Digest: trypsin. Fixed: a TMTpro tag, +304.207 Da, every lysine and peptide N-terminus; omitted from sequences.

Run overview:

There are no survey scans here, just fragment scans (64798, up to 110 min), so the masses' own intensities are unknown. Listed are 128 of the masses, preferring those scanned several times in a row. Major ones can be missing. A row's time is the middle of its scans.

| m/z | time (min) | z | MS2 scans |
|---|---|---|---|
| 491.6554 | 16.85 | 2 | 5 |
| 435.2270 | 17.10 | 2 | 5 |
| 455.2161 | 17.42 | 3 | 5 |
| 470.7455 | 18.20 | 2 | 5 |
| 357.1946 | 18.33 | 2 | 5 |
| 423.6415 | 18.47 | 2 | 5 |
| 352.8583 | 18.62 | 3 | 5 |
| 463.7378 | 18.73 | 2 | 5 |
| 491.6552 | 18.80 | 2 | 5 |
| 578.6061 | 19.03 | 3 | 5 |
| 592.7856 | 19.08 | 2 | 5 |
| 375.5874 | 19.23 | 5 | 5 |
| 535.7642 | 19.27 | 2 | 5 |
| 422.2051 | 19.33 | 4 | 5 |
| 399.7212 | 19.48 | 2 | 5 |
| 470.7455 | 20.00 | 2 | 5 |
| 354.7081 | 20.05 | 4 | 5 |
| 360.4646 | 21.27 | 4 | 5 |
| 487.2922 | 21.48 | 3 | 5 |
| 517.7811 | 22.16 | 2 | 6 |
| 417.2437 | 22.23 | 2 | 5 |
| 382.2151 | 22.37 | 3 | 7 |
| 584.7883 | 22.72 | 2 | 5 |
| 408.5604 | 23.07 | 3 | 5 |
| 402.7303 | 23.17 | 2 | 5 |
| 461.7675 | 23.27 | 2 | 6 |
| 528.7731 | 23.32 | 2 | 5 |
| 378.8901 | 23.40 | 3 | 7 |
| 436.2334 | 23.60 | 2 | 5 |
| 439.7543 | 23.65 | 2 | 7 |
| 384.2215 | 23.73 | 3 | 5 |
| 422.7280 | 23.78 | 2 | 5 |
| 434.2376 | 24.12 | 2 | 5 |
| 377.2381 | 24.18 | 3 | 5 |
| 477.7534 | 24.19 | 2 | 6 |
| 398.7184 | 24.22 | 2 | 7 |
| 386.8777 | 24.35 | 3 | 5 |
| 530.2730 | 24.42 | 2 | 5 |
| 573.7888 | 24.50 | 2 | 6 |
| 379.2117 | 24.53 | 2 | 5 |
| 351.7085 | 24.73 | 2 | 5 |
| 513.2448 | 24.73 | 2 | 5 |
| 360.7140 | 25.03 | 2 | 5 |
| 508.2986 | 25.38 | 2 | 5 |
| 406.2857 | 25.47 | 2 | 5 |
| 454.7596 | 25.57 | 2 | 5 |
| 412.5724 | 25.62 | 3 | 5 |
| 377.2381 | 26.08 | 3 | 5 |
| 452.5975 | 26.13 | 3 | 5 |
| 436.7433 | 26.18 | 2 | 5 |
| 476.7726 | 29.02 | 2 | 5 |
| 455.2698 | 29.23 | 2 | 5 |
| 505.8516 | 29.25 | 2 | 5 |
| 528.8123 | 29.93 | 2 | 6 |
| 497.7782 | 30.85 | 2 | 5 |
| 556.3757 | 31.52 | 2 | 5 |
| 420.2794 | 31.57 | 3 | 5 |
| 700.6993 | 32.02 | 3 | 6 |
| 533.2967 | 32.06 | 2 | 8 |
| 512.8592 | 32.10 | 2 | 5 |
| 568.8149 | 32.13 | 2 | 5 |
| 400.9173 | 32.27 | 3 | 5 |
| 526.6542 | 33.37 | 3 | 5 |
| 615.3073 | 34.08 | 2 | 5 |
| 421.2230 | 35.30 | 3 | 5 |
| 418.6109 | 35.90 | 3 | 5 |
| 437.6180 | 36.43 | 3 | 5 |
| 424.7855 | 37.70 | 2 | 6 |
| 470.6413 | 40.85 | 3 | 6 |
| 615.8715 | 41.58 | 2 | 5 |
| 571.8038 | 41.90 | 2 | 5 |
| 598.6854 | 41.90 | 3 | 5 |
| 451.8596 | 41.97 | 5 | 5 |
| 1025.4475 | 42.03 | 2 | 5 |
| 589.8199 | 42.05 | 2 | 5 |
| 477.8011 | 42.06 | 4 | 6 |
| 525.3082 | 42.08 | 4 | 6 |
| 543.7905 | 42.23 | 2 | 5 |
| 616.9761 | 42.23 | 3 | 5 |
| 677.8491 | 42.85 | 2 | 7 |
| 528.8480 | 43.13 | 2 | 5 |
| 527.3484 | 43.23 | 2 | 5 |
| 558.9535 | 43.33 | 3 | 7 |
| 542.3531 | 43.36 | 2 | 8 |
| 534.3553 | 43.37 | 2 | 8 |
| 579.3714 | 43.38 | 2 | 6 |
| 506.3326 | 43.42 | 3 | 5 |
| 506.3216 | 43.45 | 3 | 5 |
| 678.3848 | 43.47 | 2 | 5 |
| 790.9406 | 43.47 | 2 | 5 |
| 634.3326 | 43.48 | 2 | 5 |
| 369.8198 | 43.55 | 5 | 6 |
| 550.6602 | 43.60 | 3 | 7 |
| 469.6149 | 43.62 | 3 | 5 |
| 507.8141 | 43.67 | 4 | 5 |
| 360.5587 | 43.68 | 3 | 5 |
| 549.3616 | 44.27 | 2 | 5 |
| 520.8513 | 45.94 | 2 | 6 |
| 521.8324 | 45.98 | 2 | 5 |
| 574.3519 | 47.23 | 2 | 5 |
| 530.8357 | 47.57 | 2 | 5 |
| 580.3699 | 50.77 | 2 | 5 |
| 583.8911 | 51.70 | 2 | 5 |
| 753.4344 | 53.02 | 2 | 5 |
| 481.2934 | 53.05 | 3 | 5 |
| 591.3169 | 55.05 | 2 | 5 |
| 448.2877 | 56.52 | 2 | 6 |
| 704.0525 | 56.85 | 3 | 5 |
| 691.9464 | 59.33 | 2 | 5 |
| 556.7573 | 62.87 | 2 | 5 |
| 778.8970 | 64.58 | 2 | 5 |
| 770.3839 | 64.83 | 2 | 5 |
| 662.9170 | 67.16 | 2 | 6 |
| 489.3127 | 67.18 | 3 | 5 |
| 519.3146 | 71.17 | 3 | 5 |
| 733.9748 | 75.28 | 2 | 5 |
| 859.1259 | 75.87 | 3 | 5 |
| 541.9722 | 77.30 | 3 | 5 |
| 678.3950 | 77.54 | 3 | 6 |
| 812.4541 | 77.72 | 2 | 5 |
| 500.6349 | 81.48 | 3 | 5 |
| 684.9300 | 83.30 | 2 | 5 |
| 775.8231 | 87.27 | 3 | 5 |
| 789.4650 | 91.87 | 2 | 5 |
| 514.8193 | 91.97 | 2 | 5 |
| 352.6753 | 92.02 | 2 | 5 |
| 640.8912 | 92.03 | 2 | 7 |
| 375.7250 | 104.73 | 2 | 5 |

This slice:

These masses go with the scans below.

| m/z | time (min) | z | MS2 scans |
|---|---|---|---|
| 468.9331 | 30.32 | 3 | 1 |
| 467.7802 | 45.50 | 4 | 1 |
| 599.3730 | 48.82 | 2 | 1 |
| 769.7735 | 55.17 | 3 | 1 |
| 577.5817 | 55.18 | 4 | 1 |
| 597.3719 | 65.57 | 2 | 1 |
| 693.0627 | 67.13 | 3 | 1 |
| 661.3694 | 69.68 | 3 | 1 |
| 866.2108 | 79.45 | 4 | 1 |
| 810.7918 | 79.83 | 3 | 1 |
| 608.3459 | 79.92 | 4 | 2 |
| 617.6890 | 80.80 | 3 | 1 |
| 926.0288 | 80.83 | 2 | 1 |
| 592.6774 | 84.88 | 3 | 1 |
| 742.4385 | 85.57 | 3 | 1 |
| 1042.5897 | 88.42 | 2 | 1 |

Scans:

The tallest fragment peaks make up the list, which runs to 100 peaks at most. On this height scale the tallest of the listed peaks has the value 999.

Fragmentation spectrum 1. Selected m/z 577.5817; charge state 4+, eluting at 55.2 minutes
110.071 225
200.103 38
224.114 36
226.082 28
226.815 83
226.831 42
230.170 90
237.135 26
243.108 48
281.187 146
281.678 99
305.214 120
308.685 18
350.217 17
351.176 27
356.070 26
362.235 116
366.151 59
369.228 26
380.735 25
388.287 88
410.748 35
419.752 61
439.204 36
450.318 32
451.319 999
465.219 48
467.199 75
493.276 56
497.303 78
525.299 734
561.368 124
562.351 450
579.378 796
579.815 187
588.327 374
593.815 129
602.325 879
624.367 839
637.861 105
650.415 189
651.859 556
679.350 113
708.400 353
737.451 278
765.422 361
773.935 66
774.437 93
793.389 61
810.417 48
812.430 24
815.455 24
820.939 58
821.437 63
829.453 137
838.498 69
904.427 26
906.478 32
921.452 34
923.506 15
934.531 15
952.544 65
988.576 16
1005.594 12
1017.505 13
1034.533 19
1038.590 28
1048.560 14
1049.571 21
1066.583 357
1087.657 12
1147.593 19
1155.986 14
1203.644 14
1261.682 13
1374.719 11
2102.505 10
Interpreted peaks: 451.319 y1; 579.378 y2; 650.415 y3; 1005.594 y6; 362.235 b1; 525.299 b2; 624.367 b3; 737.451 b4; 838.498 b5; 952.544 b6; 1066.583 b7; 1203.644 b8; 602.325 b8²⁺; 651.859 b9²⁺; 708.400 b10²⁺; 765.422 b11²⁺; 829.453 b12²⁺; 561.368 y2-H2O; 562.351 y2-NH3; 281.678 y2-NH3²⁺; 988.576 y6-NH3; 934.531 b6-H2O; 593.815 b8-NH3²⁺; 820.939 b12-NH3²⁺; 497.303 a2; 1038.590 a7; 200.103 QA internal; 237.135 HV internal; 243.108 NQ internal; 350.217 HVI internal; 351.176 NHV internal; 366.151 NNH internal; 465.219 NNHV internal; 467.199 TNNH internal; 110.071 imm(H); 305.214 intact tag; 821.437 b12-NH3²⁺+i
Candidate peptides:
1. GYVLTNNHVINQAQK: 0.99

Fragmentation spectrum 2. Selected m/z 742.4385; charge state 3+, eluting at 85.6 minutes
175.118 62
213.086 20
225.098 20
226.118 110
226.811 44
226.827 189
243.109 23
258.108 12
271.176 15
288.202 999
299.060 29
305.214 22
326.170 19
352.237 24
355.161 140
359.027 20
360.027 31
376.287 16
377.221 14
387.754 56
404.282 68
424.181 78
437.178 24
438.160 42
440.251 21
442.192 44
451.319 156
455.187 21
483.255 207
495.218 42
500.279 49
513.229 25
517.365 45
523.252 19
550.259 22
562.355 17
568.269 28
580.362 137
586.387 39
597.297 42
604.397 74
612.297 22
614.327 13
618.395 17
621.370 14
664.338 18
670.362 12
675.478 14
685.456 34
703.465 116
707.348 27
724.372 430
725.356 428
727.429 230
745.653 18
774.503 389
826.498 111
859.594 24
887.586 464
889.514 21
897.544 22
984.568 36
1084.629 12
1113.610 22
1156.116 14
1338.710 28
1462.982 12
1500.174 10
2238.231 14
Interpreted peaks: 451.319 y1; 580.362 y2; 727.429 y3; 826.498 y4; 984.568 y6; 1113.610 y7; 1338.710 y9; 404.282 b1; 517.365 b2; 604.397 b3; 703.465 b4; 774.503 b5; 887.586 b6; 562.355 y2-H2O; 586.387 b3-H2O; 685.456 b4-H2O; 376.287 a1; 859.594 a6; 355.161 PQE internal; 442.192 PQES internal; 513.229 PQESA internal; 612.297 PQESAV internal; 305.214 intact tag
Candidate peptides:
1. VLSVALPQESAVFEK: 0.99

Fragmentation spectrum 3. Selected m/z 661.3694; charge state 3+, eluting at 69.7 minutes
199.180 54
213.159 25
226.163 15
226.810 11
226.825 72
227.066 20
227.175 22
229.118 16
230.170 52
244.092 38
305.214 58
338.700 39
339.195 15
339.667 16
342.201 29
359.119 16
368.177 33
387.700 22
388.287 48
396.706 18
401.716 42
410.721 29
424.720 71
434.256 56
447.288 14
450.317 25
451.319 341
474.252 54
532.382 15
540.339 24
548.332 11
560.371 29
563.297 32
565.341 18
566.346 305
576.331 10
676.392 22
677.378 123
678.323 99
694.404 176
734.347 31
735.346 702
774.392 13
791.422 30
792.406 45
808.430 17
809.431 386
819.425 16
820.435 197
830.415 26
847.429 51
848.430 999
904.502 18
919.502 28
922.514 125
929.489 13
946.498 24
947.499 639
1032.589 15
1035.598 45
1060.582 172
Interpreted peaks: 451.319 y1; 226.163 y1²⁺; 566.346 y2; 694.404 y3; 809.431 y4; 922.514 y5; 1035.598 y6; 434.256 b1; 563.297 b2; 678.323 b3; 735.346 b4; 848.430 b5; 947.499 b6; 1060.582 b7; 548.332 y2-H2O; 676.392 y3-H2O; 677.378 y3-NH3; 338.700 y3-H2O²⁺; 339.195 y3-NH3²⁺; 791.422 y4-H2O; 792.406 y4-NH3; 396.706 y4-NH3²⁺; 904.502 y5-H2O; 830.415 b5-H2O; 929.489 b6-H2O; 820.435 a5; 919.502 a6; 1032.589 a7; 199.180 LI-CO internal; 213.159 IV internal; 227.175 LI internal; 229.118 ID internal; 244.092 DQ internal; 342.201 LID internal; 359.119 DQD internal; 305.214 intact tag
Candidate peptides:
1. EEDGIVLIDQDK: 0.99

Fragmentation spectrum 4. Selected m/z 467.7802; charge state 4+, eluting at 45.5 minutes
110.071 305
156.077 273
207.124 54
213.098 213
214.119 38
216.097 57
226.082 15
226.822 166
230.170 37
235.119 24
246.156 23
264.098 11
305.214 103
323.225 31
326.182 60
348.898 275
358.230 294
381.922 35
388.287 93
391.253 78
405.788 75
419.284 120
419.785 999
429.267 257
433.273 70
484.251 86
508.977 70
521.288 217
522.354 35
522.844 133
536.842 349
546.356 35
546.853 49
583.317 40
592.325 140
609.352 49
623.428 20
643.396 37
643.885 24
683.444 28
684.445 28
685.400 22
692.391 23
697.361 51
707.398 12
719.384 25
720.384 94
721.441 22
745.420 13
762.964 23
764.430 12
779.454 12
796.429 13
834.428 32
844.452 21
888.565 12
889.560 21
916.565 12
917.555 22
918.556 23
Interpreted peaks: 156.077 y1; 213.098 y2; 326.182 y3; 214.119 y4²⁺; 484.251 y5; 583.317 y6; 697.361 y7; 796.429 y8; 419.785 b2²⁺; 536.842 b4²⁺; 358.230 b4³⁺; 391.253 b5³⁺; 643.396 b6²⁺; 429.267 b6³⁺; 721.441 b8²⁺; 762.964 b9-H2O²⁺; 207.124 PH-CO internal; 235.119 PH internal; 110.071 imm(H); 305.214 intact tag
Candidate peptides:
1. TKPHVNVGTIGH: 0.99

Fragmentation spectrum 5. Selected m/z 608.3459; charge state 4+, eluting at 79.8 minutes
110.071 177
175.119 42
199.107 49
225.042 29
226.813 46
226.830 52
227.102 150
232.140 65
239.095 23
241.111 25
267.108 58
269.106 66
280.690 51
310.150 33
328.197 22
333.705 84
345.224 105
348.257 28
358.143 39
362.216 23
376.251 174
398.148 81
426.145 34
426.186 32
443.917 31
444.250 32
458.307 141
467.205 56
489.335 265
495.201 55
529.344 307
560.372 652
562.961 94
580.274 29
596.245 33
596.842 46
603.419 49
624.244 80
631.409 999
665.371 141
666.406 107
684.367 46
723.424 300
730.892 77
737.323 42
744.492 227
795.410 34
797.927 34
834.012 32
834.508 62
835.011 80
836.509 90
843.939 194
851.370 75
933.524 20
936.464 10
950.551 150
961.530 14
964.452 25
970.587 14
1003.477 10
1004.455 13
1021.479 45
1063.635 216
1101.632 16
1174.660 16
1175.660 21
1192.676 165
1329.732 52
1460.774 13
Interpreted peaks: 175.119 y1; 232.140 y2; 345.224 y3; 458.307 y4; 529.344 y5; 666.406 y6; 333.705 y6²⁺; 723.424 y7; 362.216 y7²⁺; 836.509 y8; 950.551 y9; 1063.635 y10; 1192.676 y11; 596.842 y11²⁺; 1329.732 y12; 665.371 y12²⁺; 443.917 y12³⁺; 1460.774 y13; 730.892 y13²⁺; 795.410 y14²⁺; 843.939 y15²⁺; 562.961 y15³⁺; 376.251 b1; 489.335 b2; 560.372 b3; 631.409 b4; 744.492 b5; 970.587 b7; 1101.632 b8; 684.367 b10²⁺; 797.927 b12²⁺; 328.197 y3-NH3; 933.524 y9-NH3; 1174.660 y11-H2O; 1175.660 y11-NH3; 348.257 a1; 199.107 PE-CO internal; 227.102 PE internal; 241.111 MH-CO internal; 267.108 HE internal; 269.106 MH internal; 358.143 PEM internal; 398.148 EMH internal; 495.201 PEMH internal; 624.244 PEMHE internal; 737.323 PEMHEL internal; 110.071 imm(H); 444.250 y12³⁺+i
Candidate peptides:
1. AIAAIPEMHELNIGHAIIGR: 0.50
2. AIAALPEMHELNIGHAIIGR: 0.50
The sequence fits with Ile and with Leu.

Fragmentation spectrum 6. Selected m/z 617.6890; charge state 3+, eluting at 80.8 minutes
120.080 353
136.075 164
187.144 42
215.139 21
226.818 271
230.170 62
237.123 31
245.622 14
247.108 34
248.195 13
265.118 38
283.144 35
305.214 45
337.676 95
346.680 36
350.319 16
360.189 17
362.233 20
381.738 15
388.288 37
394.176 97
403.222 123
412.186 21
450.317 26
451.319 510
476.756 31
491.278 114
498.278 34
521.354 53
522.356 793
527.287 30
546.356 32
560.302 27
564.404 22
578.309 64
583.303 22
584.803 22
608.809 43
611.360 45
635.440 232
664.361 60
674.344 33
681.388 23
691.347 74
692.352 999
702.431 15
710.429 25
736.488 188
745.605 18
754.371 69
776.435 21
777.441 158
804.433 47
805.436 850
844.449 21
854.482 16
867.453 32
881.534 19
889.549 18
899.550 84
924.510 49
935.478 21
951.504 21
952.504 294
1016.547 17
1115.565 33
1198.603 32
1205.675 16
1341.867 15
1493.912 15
Interpreted peaks: 451.319 y1; 522.356 y2; 635.440 y3; 736.488 y4; 899.550 y5; 362.233 b1; 491.278 b2; 578.309 b3; 692.352 b4; 805.436 b5; 952.504 b6; 1115.565 b7; 881.534 y5-H2O; 560.302 b3-H2O; 674.344 b4-H2O; 935.478 b6-NH3; 1198.603 b8-H2O; 664.361 a4; 777.441 a5; 924.510 a6; 187.144 TL-CO internal; 215.139 TL internal; 237.123 YT-CO internal; 247.108 YT-H2O internal; 265.118 YT internal; 394.176 FYT-H2O internal; 412.186 FYT internal; 120.080 imm(F); 136.075 imm(Y); 305.214 intact tag
Candidate peptides:
1. GESNLFYTLAK: 0.99

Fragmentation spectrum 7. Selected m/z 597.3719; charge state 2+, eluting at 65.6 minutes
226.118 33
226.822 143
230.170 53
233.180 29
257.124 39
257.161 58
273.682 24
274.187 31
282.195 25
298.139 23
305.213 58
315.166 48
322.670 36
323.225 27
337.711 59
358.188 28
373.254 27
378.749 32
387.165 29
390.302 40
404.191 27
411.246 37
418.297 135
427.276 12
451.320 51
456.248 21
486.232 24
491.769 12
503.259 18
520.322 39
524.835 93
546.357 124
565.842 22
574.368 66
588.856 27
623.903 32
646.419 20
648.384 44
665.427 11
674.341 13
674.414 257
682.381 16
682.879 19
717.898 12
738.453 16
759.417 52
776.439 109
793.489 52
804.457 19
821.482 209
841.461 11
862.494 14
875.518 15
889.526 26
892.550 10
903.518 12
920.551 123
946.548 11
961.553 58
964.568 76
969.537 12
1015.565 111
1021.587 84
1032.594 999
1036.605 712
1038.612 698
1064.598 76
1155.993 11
Interpreted peaks: 274.187 y2; 373.254 y3; 520.322 y4; 648.384 y5; 776.439 y6; 418.297 b1; 546.357 b2; 674.414 b3; 821.482 b4; 920.551 b5; 257.161 y2-NH3; 759.417 y6-NH3; 804.457 b4-NH3; 903.518 b5-NH3; 390.302 a1; 646.419 a3; 793.489 a4; 892.550 a5; 588.856 precursor-NH3²⁺; 404.191 QQF internal; 503.259 QQFV internal; 305.213 intact tag
Candidate peptides:
1. LQQFVVR: 0.99

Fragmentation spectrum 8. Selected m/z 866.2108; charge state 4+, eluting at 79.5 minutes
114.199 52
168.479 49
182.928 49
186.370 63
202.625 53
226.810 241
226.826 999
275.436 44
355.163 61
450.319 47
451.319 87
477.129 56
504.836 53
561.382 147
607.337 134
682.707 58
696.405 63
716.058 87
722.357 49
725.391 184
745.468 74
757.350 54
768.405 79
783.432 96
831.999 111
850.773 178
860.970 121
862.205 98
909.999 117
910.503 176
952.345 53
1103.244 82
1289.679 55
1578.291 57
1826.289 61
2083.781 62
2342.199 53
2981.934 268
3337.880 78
Interpreted peaks: no assignments
Candidate peptides: no reliable match

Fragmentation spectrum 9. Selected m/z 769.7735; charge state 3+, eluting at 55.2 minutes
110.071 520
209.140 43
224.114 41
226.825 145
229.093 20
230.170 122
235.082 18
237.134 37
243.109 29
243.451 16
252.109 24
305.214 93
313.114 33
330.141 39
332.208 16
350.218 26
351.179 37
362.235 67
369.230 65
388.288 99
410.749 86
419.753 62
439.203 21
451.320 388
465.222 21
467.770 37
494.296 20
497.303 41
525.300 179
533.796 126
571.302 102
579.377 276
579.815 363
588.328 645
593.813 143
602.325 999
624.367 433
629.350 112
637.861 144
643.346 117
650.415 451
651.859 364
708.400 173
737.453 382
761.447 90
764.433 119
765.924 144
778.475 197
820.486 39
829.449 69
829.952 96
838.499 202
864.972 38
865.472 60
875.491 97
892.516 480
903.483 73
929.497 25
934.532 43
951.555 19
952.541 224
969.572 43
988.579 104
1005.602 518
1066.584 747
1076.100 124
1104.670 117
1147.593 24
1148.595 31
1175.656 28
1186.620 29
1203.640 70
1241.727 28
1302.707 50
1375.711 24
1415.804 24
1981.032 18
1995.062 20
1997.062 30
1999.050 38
Same neutral mass as scan 1, in a different charge state and at about the same time. The peaks in common include scan 1's b8²⁺, b9²⁺, b10²⁺, b12²⁺, y1, y2, y3 and y6.
Interpreted peaks: 451.320 y1; 579.377 y2; 650.415 y3; 778.475 y4; 892.516 y5; 1005.602 y6; 1104.670 y7; 1241.727 y8; 362.235 b1; 525.300 b2; 624.367 b3; 737.453 b4; 838.499 b5; 952.541 b6; 1066.584 b7; 1203.640 b8; 602.325 b8²⁺; 1302.707 b9; 651.859 b9²⁺; 1415.804 b10; 708.400 b10²⁺; 829.449 b12²⁺; 864.972 b13²⁺; 761.447 y4-NH3; 875.491 y5-NH3; 988.579 y6-NH3; 820.486 b5-H2O; 934.532 b6-H2O; 1186.620 b8-NH3; 593.813 b8-NH3²⁺; 643.346 b9-NH3²⁺; 497.303 a2; 1175.656 a8; 209.140 HV-CO internal; 224.114 NH-CO internal; 229.093 NN internal; 237.134 HV internal; 243.109 NQ internal; 252.109 NH internal; 330.141 TNN internal; 350.218 HVI internal; 351.179 NHV internal; 465.222 NNHV internal; 110.071 imm(H); 305.214 intact tag; 829.952 b12²⁺+i; 865.472 b13²⁺+i
Candidate peptides:
1. GYVLTNNHVINQAQK: 0.99

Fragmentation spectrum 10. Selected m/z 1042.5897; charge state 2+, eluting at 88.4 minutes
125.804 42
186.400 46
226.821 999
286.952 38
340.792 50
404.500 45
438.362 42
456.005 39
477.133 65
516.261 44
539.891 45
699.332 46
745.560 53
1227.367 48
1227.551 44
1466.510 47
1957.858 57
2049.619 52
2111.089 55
Interpreted peaks: no assignments
Candidate peptides: unassigned

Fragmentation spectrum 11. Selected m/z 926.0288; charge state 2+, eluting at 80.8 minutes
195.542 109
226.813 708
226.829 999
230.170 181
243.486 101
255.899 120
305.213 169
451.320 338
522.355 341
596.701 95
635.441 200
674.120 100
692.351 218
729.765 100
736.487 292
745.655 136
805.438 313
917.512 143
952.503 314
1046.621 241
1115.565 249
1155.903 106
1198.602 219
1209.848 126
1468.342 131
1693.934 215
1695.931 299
The same neutral mass as scan 6, in a different charge state and at about the same time. Recurring here: scan 6's b4, b5, b6, b7, y1, y2, y3 and y4.
Interpreted peaks: 451.320 y1; 522.355 y2; 635.441 y3; 736.487 y4; 1046.621 y6; 692.351 b4; 805.438 b5; 952.503 b6; 1115.565 b7; 1198.602 b8-H2O; 917.512 precursor-NH3²⁺; 305.213 intact tag
Candidate peptides:
1. GESNLFYTLAK: 0.99

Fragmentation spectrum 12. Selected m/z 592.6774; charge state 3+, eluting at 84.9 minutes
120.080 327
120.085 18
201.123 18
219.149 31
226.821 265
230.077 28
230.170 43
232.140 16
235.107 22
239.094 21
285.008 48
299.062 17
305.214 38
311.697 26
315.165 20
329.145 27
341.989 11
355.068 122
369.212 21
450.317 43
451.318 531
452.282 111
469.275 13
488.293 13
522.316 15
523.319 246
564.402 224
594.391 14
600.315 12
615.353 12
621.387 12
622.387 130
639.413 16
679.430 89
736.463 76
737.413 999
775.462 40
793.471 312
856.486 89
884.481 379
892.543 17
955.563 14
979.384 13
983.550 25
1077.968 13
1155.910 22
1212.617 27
Interpreted peaks: 451.318 y1; 564.402 y2; 679.430 y3; 793.471 y5; 892.543 y6; 452.282 b1; 523.319 b2; 622.387 b3; 737.413 b4; 884.481 b5; 983.550 b6; 1212.617 b9; 775.462 y5-H2O; 594.391 a3; 856.486 a5; 230.077 GGD internal; 329.145 VGGD internal; 120.080 imm(F); 305.214 intact tag
Candidate peptides:
1. FAVDFVGGDLK: 0.99

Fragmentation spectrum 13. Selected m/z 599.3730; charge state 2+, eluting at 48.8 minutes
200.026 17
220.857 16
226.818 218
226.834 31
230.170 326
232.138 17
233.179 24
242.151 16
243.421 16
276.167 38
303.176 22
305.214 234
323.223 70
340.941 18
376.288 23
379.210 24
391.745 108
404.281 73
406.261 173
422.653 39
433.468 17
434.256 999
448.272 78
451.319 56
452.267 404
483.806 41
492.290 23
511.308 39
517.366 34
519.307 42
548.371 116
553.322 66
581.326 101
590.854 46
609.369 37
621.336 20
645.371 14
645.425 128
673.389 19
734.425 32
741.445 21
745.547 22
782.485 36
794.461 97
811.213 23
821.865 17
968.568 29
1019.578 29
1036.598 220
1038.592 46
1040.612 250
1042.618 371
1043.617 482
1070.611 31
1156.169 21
Interpreted peaks: 232.138 y2; 303.176 y3; 553.322 y5; 794.461 y7; 404.281 b1; 517.366 b2; 645.425 b3; 782.485 b4; 391.745 b4²⁺; 483.806 b6²⁺; 376.288 a1; 590.854 precursor-NH3²⁺; 305.214 intact tag
Candidate peptides:
1. VLQHIAGR: 0.90

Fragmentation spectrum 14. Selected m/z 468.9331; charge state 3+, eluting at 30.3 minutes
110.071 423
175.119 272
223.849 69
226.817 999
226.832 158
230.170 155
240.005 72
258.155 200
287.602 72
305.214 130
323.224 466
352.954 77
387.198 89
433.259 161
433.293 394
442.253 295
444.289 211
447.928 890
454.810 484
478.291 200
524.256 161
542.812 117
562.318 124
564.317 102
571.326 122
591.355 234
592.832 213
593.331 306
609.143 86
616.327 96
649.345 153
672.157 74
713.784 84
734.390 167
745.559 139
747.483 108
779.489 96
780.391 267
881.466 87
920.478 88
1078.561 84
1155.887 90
Interpreted peaks: no assignments
Candidate peptides: none found

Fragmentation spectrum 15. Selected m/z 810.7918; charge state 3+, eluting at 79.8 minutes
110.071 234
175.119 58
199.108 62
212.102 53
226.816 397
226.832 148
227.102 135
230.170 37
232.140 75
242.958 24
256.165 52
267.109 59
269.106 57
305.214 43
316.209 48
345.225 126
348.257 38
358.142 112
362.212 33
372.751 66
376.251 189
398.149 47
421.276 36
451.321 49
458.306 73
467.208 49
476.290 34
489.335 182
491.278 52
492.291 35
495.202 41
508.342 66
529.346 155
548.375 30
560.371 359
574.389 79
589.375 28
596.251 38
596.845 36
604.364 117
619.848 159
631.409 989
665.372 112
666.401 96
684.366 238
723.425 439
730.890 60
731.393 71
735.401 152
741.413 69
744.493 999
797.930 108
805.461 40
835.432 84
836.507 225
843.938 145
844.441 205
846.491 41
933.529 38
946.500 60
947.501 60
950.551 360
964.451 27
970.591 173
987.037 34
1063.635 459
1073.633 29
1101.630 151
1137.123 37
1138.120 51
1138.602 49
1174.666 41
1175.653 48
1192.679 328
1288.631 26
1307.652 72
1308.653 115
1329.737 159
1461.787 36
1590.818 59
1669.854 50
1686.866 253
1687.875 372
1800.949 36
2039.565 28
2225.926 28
Interpreted peaks: 175.119 y1; 232.140 y2; 345.225 y3; 458.306 y4; 529.346 y5; 666.401 y6; 723.425 y7; 362.212 y7²⁺; 836.507 y8; 950.551 y9; 1063.635 y10; 1192.679 y11; 596.845 y11²⁺; 1329.737 y12; 665.372 y12²⁺; 730.890 y13²⁺; 1686.866 y15; 843.938 y15²⁺; 376.251 b1; 489.335 b2; 560.371 b3; 631.409 b4; 744.493 b5; 970.591 b7; 1101.630 b8; 619.848 b9²⁺; 684.366 b10²⁺; 797.930 b12²⁺; 987.037 b16²⁺; 933.529 y9-NH3; 1174.666 y11-H2O; 1175.653 y11-NH3; 1669.854 y15-NH3; 835.432 y15-NH3²⁺; 348.257 a1; 1073.633 a8; 199.108 PE-CO internal; 227.102 PE internal; 256.165 IAA internal; 267.109 HE internal; 269.106 MH internal; 358.142 PEM internal; 398.149 EMH internal; 495.202 PEMH internal; 110.071 imm(H); 305.214 intact tag; 731.393 y13²⁺+i; 844.441 y15²⁺+i; 1687.875 y15+i
Candidate peptides:
1. AIAAIPEMHELNIGHAIIGR: 0.50
2. AIAALPEMHELNIGHAIIGR: 0.50
The sequence fits with Ile and with Leu.

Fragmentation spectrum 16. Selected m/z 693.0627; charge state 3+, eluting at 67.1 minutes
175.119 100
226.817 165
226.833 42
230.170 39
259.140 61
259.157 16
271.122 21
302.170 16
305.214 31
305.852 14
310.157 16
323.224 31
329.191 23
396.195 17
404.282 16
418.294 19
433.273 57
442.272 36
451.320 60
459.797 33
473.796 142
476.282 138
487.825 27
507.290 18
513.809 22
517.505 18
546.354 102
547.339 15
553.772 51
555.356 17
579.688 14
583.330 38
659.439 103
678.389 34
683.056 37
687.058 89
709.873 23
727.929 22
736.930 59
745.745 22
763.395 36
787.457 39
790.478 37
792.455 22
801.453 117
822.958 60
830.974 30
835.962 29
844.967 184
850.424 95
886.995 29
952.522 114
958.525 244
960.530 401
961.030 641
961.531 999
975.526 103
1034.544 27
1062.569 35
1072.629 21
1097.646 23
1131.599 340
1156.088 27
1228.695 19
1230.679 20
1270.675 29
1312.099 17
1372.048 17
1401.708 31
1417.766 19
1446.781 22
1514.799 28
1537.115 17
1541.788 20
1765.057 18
Interpreted peaks: 175.119 y1; 476.282 y4; 763.395 y7; 850.424 y8; 1034.544 y10; 1131.599 y11; 709.873 y13²⁺; 822.958 y15²⁺; 433.273 b1; 546.354 b2; 659.439 b3; 790.478 b4; 473.796 b5²⁺; 736.930 b11²⁺; 801.453 b12²⁺; 844.967 b13²⁺; 259.140 y2-NH3; 1270.675 y12-NH3; 1401.708 y13-NH3; 1514.799 y14-NH3; 513.809 b6-NH3²⁺; 1097.646 b7-NH3; 727.929 b11-H2O²⁺; 835.962 b13-H2O²⁺; 687.058 precursor-H2O³⁺; 302.170 SIT internal; 305.214 intact tag
Candidate peptides:
1. QLLMRPAISASESITR: 0.99

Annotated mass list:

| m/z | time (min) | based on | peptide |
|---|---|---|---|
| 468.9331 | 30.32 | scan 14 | unknown |
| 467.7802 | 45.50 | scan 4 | TKPHVNVGTIGH |
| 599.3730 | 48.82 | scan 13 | VLQHIAGR |
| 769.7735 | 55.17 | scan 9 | GYVLTNNHVINQAQK |
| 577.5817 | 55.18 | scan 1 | GYVLTNNHVINQAQK |
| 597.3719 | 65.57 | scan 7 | LQQFVVR |
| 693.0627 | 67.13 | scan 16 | QLLMRPAISASESITR |
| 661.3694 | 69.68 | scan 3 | EEDGIVLIDQDK |
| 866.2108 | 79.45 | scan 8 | unknown |
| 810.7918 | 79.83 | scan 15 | AIAAIPEMHELNIGHAIIGR (I or L uncertain) |
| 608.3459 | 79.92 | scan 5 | AIAAIPEMHELNIGHAIIGR (I or L uncertain) |
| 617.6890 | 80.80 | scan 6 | GESNLFYTLAK |
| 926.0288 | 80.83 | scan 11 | GESNLFYTLAK |
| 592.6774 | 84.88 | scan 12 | FAVDFVGGDLK |
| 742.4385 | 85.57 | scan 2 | VLSVALPQESAVFEK |
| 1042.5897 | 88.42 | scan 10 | unknown |